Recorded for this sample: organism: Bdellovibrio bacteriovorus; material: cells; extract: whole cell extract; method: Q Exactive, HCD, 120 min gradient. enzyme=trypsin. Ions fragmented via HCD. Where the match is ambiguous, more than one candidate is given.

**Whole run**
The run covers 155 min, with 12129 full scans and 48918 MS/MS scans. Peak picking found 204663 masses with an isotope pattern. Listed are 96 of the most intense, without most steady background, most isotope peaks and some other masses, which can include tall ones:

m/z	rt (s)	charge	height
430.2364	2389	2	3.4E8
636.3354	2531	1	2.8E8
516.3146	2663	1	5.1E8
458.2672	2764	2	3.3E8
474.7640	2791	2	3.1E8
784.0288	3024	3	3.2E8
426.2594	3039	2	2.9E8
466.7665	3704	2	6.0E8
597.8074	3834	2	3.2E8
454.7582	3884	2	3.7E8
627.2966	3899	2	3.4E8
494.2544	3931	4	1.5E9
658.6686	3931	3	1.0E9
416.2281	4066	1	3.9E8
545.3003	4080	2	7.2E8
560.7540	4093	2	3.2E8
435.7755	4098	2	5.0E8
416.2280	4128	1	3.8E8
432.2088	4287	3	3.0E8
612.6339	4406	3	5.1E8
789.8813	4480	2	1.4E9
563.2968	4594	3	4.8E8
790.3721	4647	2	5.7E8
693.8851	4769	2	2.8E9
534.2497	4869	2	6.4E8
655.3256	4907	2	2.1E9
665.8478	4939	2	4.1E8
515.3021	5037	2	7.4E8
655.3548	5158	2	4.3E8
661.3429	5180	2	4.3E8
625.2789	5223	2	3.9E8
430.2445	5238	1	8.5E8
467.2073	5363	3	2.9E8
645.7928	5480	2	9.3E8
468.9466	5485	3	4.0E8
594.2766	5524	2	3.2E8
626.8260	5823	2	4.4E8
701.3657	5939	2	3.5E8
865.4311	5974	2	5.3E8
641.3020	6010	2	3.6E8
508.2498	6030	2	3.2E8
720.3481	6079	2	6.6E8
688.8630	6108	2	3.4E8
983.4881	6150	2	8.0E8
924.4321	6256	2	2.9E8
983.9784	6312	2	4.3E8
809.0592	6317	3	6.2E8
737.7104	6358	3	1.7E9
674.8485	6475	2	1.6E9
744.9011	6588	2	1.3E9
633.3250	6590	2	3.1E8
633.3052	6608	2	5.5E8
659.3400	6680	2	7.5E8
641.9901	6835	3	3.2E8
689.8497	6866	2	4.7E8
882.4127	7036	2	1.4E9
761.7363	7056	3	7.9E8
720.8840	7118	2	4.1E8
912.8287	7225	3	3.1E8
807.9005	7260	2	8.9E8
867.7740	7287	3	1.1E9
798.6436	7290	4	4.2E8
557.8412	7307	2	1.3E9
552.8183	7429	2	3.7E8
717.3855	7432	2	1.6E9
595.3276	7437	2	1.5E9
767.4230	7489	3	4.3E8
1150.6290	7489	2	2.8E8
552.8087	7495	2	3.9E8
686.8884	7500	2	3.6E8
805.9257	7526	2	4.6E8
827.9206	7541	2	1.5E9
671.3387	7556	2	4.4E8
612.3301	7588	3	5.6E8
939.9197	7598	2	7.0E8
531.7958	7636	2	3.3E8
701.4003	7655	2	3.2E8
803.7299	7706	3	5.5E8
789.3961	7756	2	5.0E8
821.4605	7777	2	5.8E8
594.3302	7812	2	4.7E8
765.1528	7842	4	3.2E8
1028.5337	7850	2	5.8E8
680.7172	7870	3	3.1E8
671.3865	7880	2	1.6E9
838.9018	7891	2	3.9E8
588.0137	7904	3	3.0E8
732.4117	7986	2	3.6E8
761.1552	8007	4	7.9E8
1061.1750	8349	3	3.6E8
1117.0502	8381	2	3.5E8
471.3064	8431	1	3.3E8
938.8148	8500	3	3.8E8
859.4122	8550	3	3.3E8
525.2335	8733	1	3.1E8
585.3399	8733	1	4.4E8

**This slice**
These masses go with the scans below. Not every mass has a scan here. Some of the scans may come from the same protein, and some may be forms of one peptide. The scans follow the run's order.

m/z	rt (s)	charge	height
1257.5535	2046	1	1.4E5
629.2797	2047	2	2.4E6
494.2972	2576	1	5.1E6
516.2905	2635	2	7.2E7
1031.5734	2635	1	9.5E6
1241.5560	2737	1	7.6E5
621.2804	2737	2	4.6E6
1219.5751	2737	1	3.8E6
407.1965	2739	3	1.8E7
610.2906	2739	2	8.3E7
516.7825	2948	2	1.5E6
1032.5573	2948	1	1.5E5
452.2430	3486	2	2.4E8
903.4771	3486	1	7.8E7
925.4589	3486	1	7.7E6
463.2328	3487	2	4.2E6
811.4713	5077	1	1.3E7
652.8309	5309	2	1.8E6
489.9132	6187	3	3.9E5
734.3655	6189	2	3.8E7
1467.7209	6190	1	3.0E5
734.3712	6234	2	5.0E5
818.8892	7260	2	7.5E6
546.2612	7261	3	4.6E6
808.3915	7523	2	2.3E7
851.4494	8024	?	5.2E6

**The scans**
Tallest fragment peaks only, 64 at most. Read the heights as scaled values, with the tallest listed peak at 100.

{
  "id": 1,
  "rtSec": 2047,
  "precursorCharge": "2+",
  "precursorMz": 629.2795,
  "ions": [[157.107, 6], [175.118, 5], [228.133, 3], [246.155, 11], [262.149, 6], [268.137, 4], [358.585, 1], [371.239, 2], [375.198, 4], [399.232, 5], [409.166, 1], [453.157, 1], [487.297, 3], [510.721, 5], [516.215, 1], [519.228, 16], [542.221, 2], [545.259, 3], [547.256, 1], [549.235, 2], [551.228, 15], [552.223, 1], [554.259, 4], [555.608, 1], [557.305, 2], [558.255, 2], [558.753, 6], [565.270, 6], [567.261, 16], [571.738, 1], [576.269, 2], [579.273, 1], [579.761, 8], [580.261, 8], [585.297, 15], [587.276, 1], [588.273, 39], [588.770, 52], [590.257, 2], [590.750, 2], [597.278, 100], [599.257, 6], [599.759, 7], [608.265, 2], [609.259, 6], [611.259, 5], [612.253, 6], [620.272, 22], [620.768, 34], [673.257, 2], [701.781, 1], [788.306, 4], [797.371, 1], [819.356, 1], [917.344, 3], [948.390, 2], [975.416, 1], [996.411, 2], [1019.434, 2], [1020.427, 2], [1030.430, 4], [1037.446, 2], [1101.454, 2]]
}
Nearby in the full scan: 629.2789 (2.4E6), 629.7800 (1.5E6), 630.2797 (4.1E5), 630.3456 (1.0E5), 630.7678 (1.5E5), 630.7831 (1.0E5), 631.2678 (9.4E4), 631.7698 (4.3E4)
Peak labels:
ion	m/z
y1 +R	175.12
y2 +A	246.16
y3 +E	375.20
y5 +M(ox)E(na)	673.26
y9	1101.45
y9^2	551.23
b3 +RIE	399.23
b5 +AD	585.30
b9^2	542.22
y1-H2O	157.11
y5-CH4SO	609.26
y9-CH4SO	1037.45
y9-CH4SO^2	519.23
b7-CH4SO	819.36
b9-CH4SO	1019.43
a3	371.24
a5	557.31
precursor-CH4SO^2	597.28
precursor-H2O^2	620.27
precursor-NH3^2	620.77
Proposed peptide: RIEADM(ox)EEAR with a sodium ion in place of a proton (+21.982 Da) (unlocalised), 0.90
Protein: Disulfide interchange protein (Bd0789, Q6MPQ8)

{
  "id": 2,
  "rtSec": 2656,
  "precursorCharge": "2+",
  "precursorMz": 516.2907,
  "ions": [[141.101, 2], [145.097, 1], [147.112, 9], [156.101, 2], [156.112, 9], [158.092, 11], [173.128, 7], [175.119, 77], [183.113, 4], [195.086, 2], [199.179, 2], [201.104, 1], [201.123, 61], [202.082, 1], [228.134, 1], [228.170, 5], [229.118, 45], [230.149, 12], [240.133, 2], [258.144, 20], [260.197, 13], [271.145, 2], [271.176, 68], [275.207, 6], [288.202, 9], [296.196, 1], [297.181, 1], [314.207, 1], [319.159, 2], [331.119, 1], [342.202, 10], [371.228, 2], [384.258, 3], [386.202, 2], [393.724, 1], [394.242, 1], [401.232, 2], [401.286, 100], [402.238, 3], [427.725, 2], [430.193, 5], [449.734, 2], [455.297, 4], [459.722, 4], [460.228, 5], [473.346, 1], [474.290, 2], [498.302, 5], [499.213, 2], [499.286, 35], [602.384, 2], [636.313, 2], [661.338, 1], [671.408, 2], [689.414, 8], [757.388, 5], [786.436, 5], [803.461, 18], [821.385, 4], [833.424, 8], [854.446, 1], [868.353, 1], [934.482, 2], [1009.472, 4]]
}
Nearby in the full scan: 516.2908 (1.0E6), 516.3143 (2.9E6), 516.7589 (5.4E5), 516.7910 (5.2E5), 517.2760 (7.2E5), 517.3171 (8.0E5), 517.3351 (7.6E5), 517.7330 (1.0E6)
Peak labels:
ion	m/z
y1 +K	147.11
y2 +K	275.21
y4 +VV	473.35
y5 +E	602.38
y6 +S	689.41
y7 +N	803.46
y7^2	402.24
b2 +DL	229.12
b4 +NS	430.19
y6-H2O	671.41
y7-NH3	786.44
y7-NH3^2	393.72
a2	201.12
Proposed peptide: DLNSEVVKK, 0.99
Protein: Disulfide interchange protein (Bd0789, Q6MPQ8)

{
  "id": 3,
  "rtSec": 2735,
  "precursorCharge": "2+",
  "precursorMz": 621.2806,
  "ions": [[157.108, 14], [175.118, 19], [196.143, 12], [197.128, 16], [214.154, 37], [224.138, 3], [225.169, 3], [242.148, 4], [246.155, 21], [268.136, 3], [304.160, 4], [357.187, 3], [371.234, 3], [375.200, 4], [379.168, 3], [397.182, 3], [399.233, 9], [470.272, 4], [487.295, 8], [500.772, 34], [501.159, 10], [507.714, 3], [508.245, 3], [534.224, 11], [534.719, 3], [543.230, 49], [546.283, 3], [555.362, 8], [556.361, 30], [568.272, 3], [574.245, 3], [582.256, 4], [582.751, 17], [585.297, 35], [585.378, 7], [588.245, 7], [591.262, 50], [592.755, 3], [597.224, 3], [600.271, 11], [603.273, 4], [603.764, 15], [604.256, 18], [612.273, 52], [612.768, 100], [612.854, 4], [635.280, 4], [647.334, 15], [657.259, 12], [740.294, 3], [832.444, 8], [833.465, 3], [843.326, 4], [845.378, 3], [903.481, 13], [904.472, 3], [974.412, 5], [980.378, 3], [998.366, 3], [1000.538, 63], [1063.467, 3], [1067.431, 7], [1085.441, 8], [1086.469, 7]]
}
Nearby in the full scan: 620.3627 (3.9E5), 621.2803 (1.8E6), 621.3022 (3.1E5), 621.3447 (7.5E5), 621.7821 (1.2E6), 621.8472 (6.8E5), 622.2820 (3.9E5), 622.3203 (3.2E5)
Against scan 1, the neutral mass is about 16.00 Da lighter. The peaks in common include scan 1's b3, b5, y1 and y2. Moved by the same mass, divided by the ion's charge: that scan's b9^2 to 534.22, y5 to 657.26, y9 to 1085.44, y9^2 to 543.23.
Peak labels:
ion	m/z
y1 +R	175.12
y2 +A	246.16
y3 +E(na)	397.18
y5 +ME	657.26
y7 +AD	843.33
y9 +IE	1085.44
y9^2	543.23
b3 +RIE	399.23
b4 +A	470.27
b5 +D	585.30
b7 +ME	845.38
b9 +E(na)A	1067.43
b9^2	534.22
y1-H2O	157.11
y3-H2O	379.17
y9-NH3^2	534.72
b5-NH3	568.27
a3	371.23
precursor-H2O^2	612.27
precursor-NH3^2	612.77
Proposed peptide: RIEADMEEAR, carrying a sodium ion in place of a proton (+21.982 Da) at an undetermined site, 0.90
Protein: Disulfide interchange protein (Bd0789, Q6MPQ8)

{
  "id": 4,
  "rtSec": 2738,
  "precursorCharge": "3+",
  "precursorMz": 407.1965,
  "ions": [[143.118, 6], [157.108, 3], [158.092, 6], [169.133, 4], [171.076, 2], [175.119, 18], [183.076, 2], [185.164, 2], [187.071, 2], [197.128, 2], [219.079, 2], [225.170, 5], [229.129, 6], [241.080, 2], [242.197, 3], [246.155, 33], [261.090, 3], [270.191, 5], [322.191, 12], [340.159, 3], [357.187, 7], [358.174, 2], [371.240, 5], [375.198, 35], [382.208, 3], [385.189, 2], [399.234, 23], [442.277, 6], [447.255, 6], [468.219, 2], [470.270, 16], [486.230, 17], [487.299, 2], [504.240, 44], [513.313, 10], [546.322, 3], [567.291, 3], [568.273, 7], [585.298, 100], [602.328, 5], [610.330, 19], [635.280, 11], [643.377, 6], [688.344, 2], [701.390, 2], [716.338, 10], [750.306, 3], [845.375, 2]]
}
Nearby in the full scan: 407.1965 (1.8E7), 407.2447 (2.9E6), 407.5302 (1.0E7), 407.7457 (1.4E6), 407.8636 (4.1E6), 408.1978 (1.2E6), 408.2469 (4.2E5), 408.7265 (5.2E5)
Against scan 3, this peptide measures about 21.98 Da lighter. The peaks in common include that scan's b3, b4, b5, b7, y1 and y2. Moved by the same mass: that scan's y3 to 375.20, y5 to 635.28.
Peak labels:
ion	m/z
y1 +R	175.12
y2 +A	246.16
y3 +E	375.20
y4 +E	504.24
y5 +M	635.28
y6 +D	750.31
b2 +RI	270.19
b3 +E	399.23
b4 +A	470.27
b5 +D	585.30
b6 +M	716.34
b7 +E	845.38
y1-H2O	157.11
y1-NH3	158.09
y2-NH3	229.13
y3-H2O	357.19
y3-NH3	358.17
y4-H2O	486.23
b3-NH3	382.21
b5-H2O	567.29
b5-NH3	568.27
a2	242.20
a3	371.24
a4	442.28
a6	688.34
internal-AD	187.07
internal-ME	261.09
Proposed peptide: RIEADMEEAR, 0.99
Protein: Disulfide interchange protein (Bd0789, Q6MPQ8)

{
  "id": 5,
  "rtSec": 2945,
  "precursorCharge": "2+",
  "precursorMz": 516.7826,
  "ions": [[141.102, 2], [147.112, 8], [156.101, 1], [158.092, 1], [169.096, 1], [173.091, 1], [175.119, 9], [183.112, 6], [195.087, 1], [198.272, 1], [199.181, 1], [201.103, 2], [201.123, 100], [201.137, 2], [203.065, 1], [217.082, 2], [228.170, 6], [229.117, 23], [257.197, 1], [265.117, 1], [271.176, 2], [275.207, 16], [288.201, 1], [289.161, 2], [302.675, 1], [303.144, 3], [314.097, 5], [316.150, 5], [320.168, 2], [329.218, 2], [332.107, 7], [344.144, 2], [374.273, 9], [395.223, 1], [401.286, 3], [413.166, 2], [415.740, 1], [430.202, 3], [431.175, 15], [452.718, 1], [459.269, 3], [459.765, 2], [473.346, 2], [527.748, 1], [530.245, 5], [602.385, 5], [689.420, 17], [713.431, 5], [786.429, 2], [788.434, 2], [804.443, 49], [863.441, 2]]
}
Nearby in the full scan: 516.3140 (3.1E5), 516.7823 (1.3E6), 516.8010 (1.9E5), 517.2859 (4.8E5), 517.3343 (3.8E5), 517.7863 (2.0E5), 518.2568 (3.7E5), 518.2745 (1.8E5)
Against scan 2, the neutral mass is about 0.98 Da heavier. Shared peaks include scan 2's b2, y1, y2, y4, y5 and y6. Moved by the same mass: that scan's b4 to 431.18, y7 to 804.44.
Peak labels:
ion	m/z
y1 +K	147.11
y2 +K	275.21
y3 +V	374.27
y4 +V	473.35
y5 +E	602.39
y6 +S	689.42
y7 +N(deam)	804.44
y8^2 +L	459.27
b2 +DL	229.12
b3 +N(deam)	344.14
b4 +S	431.18
y2-H2O	257.20
y7-H2O	786.43
b4-H2O	413.17
a2	201.12
a3	316.15
internal-N(deam)S	203.07
internal-SE	217.08
internal-VK	228.17
internal-N(deam)SE-H2O	314.10
internal-N(deam)SE	332.11
Proposed peptide: DLN(deam)SEVVKK, 0.99
Protein: Disulfide interchange protein (Bd0789, Q6MPQ8)

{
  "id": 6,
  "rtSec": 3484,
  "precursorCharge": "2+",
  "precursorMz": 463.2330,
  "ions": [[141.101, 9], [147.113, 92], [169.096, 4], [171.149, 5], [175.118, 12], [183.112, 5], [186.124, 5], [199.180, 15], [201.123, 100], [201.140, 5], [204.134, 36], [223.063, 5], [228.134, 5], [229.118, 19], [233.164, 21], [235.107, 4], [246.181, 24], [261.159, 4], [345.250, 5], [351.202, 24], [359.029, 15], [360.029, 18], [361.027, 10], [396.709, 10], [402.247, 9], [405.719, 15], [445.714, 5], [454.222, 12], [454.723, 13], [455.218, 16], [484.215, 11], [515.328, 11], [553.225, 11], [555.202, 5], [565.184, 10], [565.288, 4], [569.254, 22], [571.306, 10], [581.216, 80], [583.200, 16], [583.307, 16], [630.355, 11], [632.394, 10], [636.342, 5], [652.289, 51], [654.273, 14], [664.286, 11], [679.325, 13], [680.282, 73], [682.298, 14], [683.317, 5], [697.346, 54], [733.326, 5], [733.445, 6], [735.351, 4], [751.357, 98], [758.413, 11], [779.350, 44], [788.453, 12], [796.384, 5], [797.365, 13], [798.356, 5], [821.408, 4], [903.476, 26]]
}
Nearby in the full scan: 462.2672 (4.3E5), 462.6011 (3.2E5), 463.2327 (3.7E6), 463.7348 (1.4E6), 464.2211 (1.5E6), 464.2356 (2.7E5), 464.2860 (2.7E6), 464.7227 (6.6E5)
Relative to scan 2, the neutral mass is about 106.12 Da lighter. The peaks in common include scan 2's b2 and y1. Moved by the same mass: scan 2's y6 to 583.31 (y5 here), y7 to 697.35 (y6 here).
Peak labels:
ion	m/z
y1 +K	147.11
y2 +V	246.18
y3 +V	345.25
y5 +SE(na)	583.31
y6 +N	697.35
y7^2 +L	405.72
b2 +DL	229.12
b5 +NSE(na)	581.22
b6 +V	680.28
b7 +V	779.35
y5-H2O	565.29
y7-H2O^2	396.71
a2	201.12
a5	553.23
a6	652.29
a7	751.36
precursor-H2O^2	454.22
precursor-NH3^2	454.72
internal-LN	228.13
Proposed peptide: DLNSEVVK, carrying a sodium ion in place of a proton (+21.982 Da) at an undetermined site, 0.90
Protein: Disulfide interchange protein (Bd0789, Q6MPQ8)

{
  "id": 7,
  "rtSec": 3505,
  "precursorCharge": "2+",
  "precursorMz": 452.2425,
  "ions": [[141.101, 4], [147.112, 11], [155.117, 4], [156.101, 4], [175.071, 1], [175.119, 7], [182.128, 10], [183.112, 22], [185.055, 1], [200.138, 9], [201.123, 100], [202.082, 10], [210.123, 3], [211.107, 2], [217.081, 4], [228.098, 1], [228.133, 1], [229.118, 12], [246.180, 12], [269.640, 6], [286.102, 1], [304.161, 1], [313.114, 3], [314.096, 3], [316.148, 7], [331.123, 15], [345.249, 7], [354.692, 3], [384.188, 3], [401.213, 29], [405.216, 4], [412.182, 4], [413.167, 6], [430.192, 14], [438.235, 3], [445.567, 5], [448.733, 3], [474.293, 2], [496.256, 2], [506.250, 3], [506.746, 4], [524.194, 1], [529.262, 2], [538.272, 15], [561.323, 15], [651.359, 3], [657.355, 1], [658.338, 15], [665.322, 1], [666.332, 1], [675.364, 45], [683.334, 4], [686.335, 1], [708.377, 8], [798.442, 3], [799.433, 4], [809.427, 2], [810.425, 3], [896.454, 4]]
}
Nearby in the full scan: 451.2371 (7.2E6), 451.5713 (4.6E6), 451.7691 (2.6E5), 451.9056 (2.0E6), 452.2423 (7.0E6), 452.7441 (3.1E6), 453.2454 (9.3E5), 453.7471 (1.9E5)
Against scan 6, the neutral mass is about 21.98 Da lighter. Shared peaks include that scan's b2, y1, y2 and y3. Shifted by that mass: that scan's y5 to 561.32, y6 to 675.36.
Peak labels:
ion	m/z
y1 +K	147.11
y2 +V	246.18
y3 +V	345.25
y4 +E	474.29
y5 +S	561.32
y6 +N	675.36
b2 +DL	229.12
b4 +NS	430.19
y6-H2O	657.36
y6-NH3	658.34
b2-H2O	211.11
b4-H2O	412.18
b4-NH3	413.17
a2	201.12
internal-NS	202.08
internal-SE	217.08
internal-NSE-H2O	313.11
internal-SEV	316.15
internal-NSE	331.12
Proposed peptide: DLNSEVVK, 0.99
Protein: Disulfide interchange protein (Bd0789, Q6MPQ8)
Another precursor seems to contribute: QVLDSTGIHPER (3+), giving y1 175.12, b2 228.13, y2 304.16, y3 401.21, y4 538.27, y5 651.36, y6 708.38, y7 809.43, y8 896.45

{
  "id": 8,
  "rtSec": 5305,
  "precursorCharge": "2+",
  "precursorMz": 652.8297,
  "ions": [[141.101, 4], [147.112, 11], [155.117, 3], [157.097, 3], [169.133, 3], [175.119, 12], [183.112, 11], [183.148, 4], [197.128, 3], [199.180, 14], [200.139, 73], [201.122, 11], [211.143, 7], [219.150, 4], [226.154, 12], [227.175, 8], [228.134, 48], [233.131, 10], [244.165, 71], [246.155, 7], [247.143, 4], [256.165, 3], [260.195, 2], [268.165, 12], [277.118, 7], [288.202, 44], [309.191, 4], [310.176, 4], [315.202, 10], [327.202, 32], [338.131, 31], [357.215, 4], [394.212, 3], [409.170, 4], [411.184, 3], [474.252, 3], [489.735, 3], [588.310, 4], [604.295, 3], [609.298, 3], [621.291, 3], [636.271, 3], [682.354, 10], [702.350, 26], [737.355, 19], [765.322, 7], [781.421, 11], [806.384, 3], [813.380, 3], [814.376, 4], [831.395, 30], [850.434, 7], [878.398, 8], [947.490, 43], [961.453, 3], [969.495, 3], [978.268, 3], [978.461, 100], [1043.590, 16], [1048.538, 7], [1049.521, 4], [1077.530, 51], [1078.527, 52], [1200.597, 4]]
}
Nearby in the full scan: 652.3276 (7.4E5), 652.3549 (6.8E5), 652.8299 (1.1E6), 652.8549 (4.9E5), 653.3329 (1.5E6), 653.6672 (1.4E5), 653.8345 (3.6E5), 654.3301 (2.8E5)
Peak labels:
ion	m/z
y1 +R	175.12
y2 +L	288.20
y5 +QGD	588.31
y6 +N	702.35
y7 +E	831.40
y8 +F	978.46
y8^2	489.74
y9 +V	1077.53
b2 +NL	228.13
b3 +V	327.20
y7-H2O	813.38
b3-H2O	309.19
b3-NH3	310.18
a2	200.14
internal-VF-CO	219.15
internal-VF	247.14
internal-FE	277.12
y9 isotope	1078.53
Proposed peptide: NLVFENQGDLR, 0.90
Protein: Disulfide interchange protein (Bd0789, Q6MPQ8)

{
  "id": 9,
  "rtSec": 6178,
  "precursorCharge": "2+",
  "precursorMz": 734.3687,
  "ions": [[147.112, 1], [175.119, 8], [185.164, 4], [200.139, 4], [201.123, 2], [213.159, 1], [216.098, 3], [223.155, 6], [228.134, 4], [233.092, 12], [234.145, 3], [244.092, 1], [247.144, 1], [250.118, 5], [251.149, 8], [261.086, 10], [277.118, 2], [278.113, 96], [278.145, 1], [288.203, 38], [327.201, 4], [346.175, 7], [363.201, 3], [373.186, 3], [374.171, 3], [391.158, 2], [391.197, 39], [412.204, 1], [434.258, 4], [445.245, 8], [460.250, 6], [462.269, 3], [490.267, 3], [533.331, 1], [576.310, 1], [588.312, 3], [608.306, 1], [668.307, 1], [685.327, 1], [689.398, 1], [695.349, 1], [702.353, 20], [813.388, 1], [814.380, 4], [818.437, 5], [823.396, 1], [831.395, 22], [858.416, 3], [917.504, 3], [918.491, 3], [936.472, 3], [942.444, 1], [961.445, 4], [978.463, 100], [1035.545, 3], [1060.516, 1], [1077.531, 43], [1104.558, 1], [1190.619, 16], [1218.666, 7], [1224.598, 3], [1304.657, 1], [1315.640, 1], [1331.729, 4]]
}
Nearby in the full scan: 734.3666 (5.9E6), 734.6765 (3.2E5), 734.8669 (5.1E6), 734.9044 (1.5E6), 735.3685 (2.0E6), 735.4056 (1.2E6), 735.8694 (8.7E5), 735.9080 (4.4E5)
Against scan 8, the neutral mass is about 163.08 Da heavier. Shared peaks include that scan's y1, y2, y5, y6, y7, y8 and y9. Shifted by that mass: that scan's b3 to 490.27 (b4 here).
Peak labels:
ion	m/z
y1 +R	175.12
y2 +L	288.20
y4 +GD	460.25
y5 +Q	588.31
y6 +N	702.35
y7 +E	831.40
y8 +F	978.46
y9 +V	1077.53
y10 +L	1190.62
y11 +N	1304.66
b2 +YN	278.11
b3 +L	391.20
b4 +V	490.27
y6-NH3	685.33
y7-H2O	813.39
y8-NH3	961.45
b2-NH3	261.09
b3-H2O	373.19
b3-NH3	374.17
a2	250.12
a3	363.20
a4	462.27
internal-LV-CO	185.16
internal-NL-CO	200.14
internal-LV	213.16
internal-EN-CO	216.10
internal-NL	228.13
internal-EN	244.09
internal-VF	247.14
internal-FE	277.12
internal-NLV	327.20
internal-FEN	391.16
Proposed peptide: YNLVFENQGDLR, 0.99
Protein: Disulfide interchange protein (Bd0789, Q6MPQ8)

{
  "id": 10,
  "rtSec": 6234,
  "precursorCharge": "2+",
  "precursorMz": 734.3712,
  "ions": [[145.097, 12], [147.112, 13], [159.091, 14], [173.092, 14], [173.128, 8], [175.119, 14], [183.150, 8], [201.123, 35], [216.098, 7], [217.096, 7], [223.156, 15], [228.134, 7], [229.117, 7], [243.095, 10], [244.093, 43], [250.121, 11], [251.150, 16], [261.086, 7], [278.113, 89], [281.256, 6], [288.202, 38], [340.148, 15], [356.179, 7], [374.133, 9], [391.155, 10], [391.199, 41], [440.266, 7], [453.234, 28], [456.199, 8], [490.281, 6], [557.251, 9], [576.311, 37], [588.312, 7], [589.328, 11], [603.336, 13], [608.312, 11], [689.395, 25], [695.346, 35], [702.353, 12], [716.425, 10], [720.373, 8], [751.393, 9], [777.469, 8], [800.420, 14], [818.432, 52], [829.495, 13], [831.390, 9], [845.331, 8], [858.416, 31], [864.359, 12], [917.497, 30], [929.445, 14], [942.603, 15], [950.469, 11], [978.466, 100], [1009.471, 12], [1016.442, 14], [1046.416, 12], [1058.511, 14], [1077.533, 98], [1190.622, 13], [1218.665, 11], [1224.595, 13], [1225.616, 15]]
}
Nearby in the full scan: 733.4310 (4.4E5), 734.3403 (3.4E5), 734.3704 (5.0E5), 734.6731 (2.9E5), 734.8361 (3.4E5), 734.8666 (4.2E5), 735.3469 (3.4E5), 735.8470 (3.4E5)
Same precursor as scan 9. The peaks in common include that scan's y1, y2, y5, y6, y7, y8, y9 and y10.
Peak labels:
ion	m/z
y1 +R	175.12
y2 +L	288.20
y5 +QGD	588.31
y6 +N	702.35
y7 +E	831.39
y8 +F	978.47
y9 +V	1077.53
y10 +L	1190.62
b2 +YN	278.11
b3 +L	391.20
b2-NH3	261.09
a2	250.12
Proposed peptide: YNLVFENQGDLR, 0.90
Protein: Disulfide interchange protein (Bd0789, Q6MPQ8)

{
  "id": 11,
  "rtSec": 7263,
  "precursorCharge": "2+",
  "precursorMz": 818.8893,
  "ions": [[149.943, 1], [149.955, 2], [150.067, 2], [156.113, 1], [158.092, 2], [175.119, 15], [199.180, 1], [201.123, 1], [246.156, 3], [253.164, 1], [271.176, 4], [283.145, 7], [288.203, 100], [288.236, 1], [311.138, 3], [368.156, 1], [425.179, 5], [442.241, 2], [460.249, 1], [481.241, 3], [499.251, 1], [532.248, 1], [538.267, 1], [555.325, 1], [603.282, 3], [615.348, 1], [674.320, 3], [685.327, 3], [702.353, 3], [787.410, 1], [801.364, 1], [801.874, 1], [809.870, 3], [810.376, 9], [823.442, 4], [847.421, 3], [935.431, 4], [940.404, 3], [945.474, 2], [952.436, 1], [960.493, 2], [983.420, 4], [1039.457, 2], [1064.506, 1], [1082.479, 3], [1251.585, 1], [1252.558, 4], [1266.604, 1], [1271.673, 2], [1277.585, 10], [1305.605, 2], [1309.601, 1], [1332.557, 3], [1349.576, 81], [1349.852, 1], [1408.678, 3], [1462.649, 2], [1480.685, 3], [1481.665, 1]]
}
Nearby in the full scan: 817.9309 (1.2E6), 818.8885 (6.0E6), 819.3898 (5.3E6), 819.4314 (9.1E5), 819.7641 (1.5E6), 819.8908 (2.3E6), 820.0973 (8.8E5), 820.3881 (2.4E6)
Against scan 10, this peptide measures about 169.04 Da heavier. The peaks in common include that scan's y1, y2 and y6.
Peak labels:
ion	m/z
y1 +R	175.12
y2 +L	288.20
y4 +GD	460.25
y6 +NQ	702.35
b2 +FY	311.14
b3 +N	425.18
b4 +L	538.27
b7 +VFE(na)	935.43
b11	1349.58
b12 +L	1462.65
y1-NH3	158.09
y2-NH3	271.18
y4-H2O	442.24
y6-NH3	685.33
y8-NH3	983.42
y9-NH3	1082.48
y11-NH3	1309.60
b11-NH3	1332.56
a2	283.15
precursor-NH3^2	810.38
Proposed peptide: FYNLVFENQGDLR + a sodium ion in place of a proton (+21.982 Da) (site open), 0.90
Protein: Disulfide interchange protein (Bd0789, Q6MPQ8)

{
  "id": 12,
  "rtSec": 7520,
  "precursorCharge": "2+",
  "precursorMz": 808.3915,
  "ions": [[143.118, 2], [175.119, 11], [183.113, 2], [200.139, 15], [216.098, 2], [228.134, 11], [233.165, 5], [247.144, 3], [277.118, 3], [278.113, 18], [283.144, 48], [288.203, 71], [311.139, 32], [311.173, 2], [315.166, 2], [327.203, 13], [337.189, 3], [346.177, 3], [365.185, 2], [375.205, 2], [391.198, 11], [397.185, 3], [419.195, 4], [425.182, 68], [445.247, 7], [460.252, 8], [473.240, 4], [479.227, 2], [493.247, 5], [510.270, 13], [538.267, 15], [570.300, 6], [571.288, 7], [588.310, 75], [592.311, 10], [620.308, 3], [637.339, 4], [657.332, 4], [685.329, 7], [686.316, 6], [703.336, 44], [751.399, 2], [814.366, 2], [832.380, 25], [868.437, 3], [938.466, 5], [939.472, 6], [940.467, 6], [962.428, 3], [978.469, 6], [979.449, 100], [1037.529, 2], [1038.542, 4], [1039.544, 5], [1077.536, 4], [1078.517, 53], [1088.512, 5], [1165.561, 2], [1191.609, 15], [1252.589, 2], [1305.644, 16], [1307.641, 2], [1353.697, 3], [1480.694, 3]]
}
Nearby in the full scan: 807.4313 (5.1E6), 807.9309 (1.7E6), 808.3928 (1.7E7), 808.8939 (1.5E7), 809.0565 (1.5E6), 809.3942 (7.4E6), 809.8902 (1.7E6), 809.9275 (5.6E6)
Relative to scan 11, the neutral mass is about 21.00 Da lighter. The peaks in common include that scan's b2, b3, b4, y1, y2 and y4.
Peak labels:
ion	m/z
y1 +R	175.12
y2 +L	288.20
y4 +GD	460.25
y5 +Q	588.31
y6 +N(deam)	703.34
y7 +E	832.38
y8 +F	979.45
y9 +V	1078.52
y10 +L	1191.61
y11 +N	1305.64
b2 +FY	311.14
b3 +N	425.18
b4 +L	538.27
b5 +V	637.34
y5-H2O	570.30
y5-NH3	571.29
y6-H2O	685.33
y6-NH3	686.32
y7-H2O	814.37
y8-NH3	962.43
b5-NH3	620.31
a2	283.14
a3	397.19
a4	510.27
internal-NL-CO	200.14
internal-NL	228.13
internal-VF	247.14
internal-FE	277.12
internal-YN	278.11
internal-NLV	327.20
internal-YNL	391.20
Proposed peptide: FYNLVFEN(deam)QGDLR, 0.99
Protein: Disulfide interchange protein (Bd0789, Q6MPQ8)

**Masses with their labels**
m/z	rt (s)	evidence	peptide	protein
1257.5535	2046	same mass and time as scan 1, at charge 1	RIEADM(ox)EEAR with a sodium ion in place of a proton (+21.982 Da); the site is not settled	Disulfide interchange protein (Q6MPQ8)
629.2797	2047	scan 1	RIEADM(ox)EEAR, carrying a sodium ion in place of a proton (+21.982 Da) at an undetermined site	Disulfide interchange protein (Q6MPQ8)
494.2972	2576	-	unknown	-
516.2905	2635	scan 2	DLNSEVVKK	Disulfide interchange protein (Q6MPQ8)
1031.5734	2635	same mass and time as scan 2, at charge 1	DLNSEVVKK	Disulfide interchange protein (Q6MPQ8)
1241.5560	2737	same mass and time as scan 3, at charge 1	RIEADMEEAR plus a sodium ion in place of a proton (+21.982 Da), site not determined	Disulfide interchange protein (Q6MPQ8)
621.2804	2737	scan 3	RIEADMEEAR and a sodium ion in place of a proton (+21.982 Da), position not fixed by the fragments	Disulfide interchange protein (Q6MPQ8)
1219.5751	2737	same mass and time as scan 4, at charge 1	RIEADMEEAR	Disulfide interchange protein (Q6MPQ8)
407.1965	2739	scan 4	RIEADMEEAR	Disulfide interchange protein (Q6MPQ8)
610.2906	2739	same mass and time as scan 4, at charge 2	RIEADMEEAR	Disulfide interchange protein (Q6MPQ8)
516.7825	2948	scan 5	DLN(deam)SEVVKK	Disulfide interchange protein (Q6MPQ8)
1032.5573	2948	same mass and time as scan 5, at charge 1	DLN(deam)SEVVKK	Disulfide interchange protein (Q6MPQ8)
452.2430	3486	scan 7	DLNSEVVK	Disulfide interchange protein (Q6MPQ8)
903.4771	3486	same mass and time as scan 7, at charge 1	DLNSEVVK	Disulfide interchange protein (Q6MPQ8)
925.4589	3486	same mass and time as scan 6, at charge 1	DLNSEVVK plus a sodium ion in place of a proton (+21.982 Da), site not determined	Disulfide interchange protein (Q6MPQ8)
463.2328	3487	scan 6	DLNSEVVK and a sodium ion in place of a proton (+21.982 Da), position not fixed by the fragments	Disulfide interchange protein (Q6MPQ8)
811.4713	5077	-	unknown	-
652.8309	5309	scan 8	NLVFENQGDLR	Disulfide interchange protein (Q6MPQ8)
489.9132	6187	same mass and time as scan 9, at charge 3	YNLVFENQGDLR	Disulfide interchange protein (Q6MPQ8)
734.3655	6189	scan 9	YNLVFENQGDLR	Disulfide interchange protein (Q6MPQ8)
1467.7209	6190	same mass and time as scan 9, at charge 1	YNLVFENQGDLR	Disulfide interchange protein (Q6MPQ8)
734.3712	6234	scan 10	YNLVFENQGDLR	Disulfide interchange protein (Q6MPQ8)
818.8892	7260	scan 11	FYNLVFENQGDLR and a sodium ion in place of a proton (+21.982 Da), position not fixed by the fragments	Disulfide interchange protein (Q6MPQ8)
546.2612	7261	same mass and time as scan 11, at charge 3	FYNLVFENQGDLR with a sodium ion in place of a proton (+21.982 Da); the site is not settled	Disulfide interchange protein (Q6MPQ8)
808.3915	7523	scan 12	FYNLVFEN(deam)QGDLR	Disulfide interchange protein (Q6MPQ8)
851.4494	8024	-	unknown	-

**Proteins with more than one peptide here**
- Scans 1, 2, 3, 4, 5, 6, 7, 8, 9, 10, 11 and 12: 6 peptides of Disulfide interchange protein (Bd0789, Q6MPQ8). These scans cover residues 168-180 and 204-222 of its 260 residues.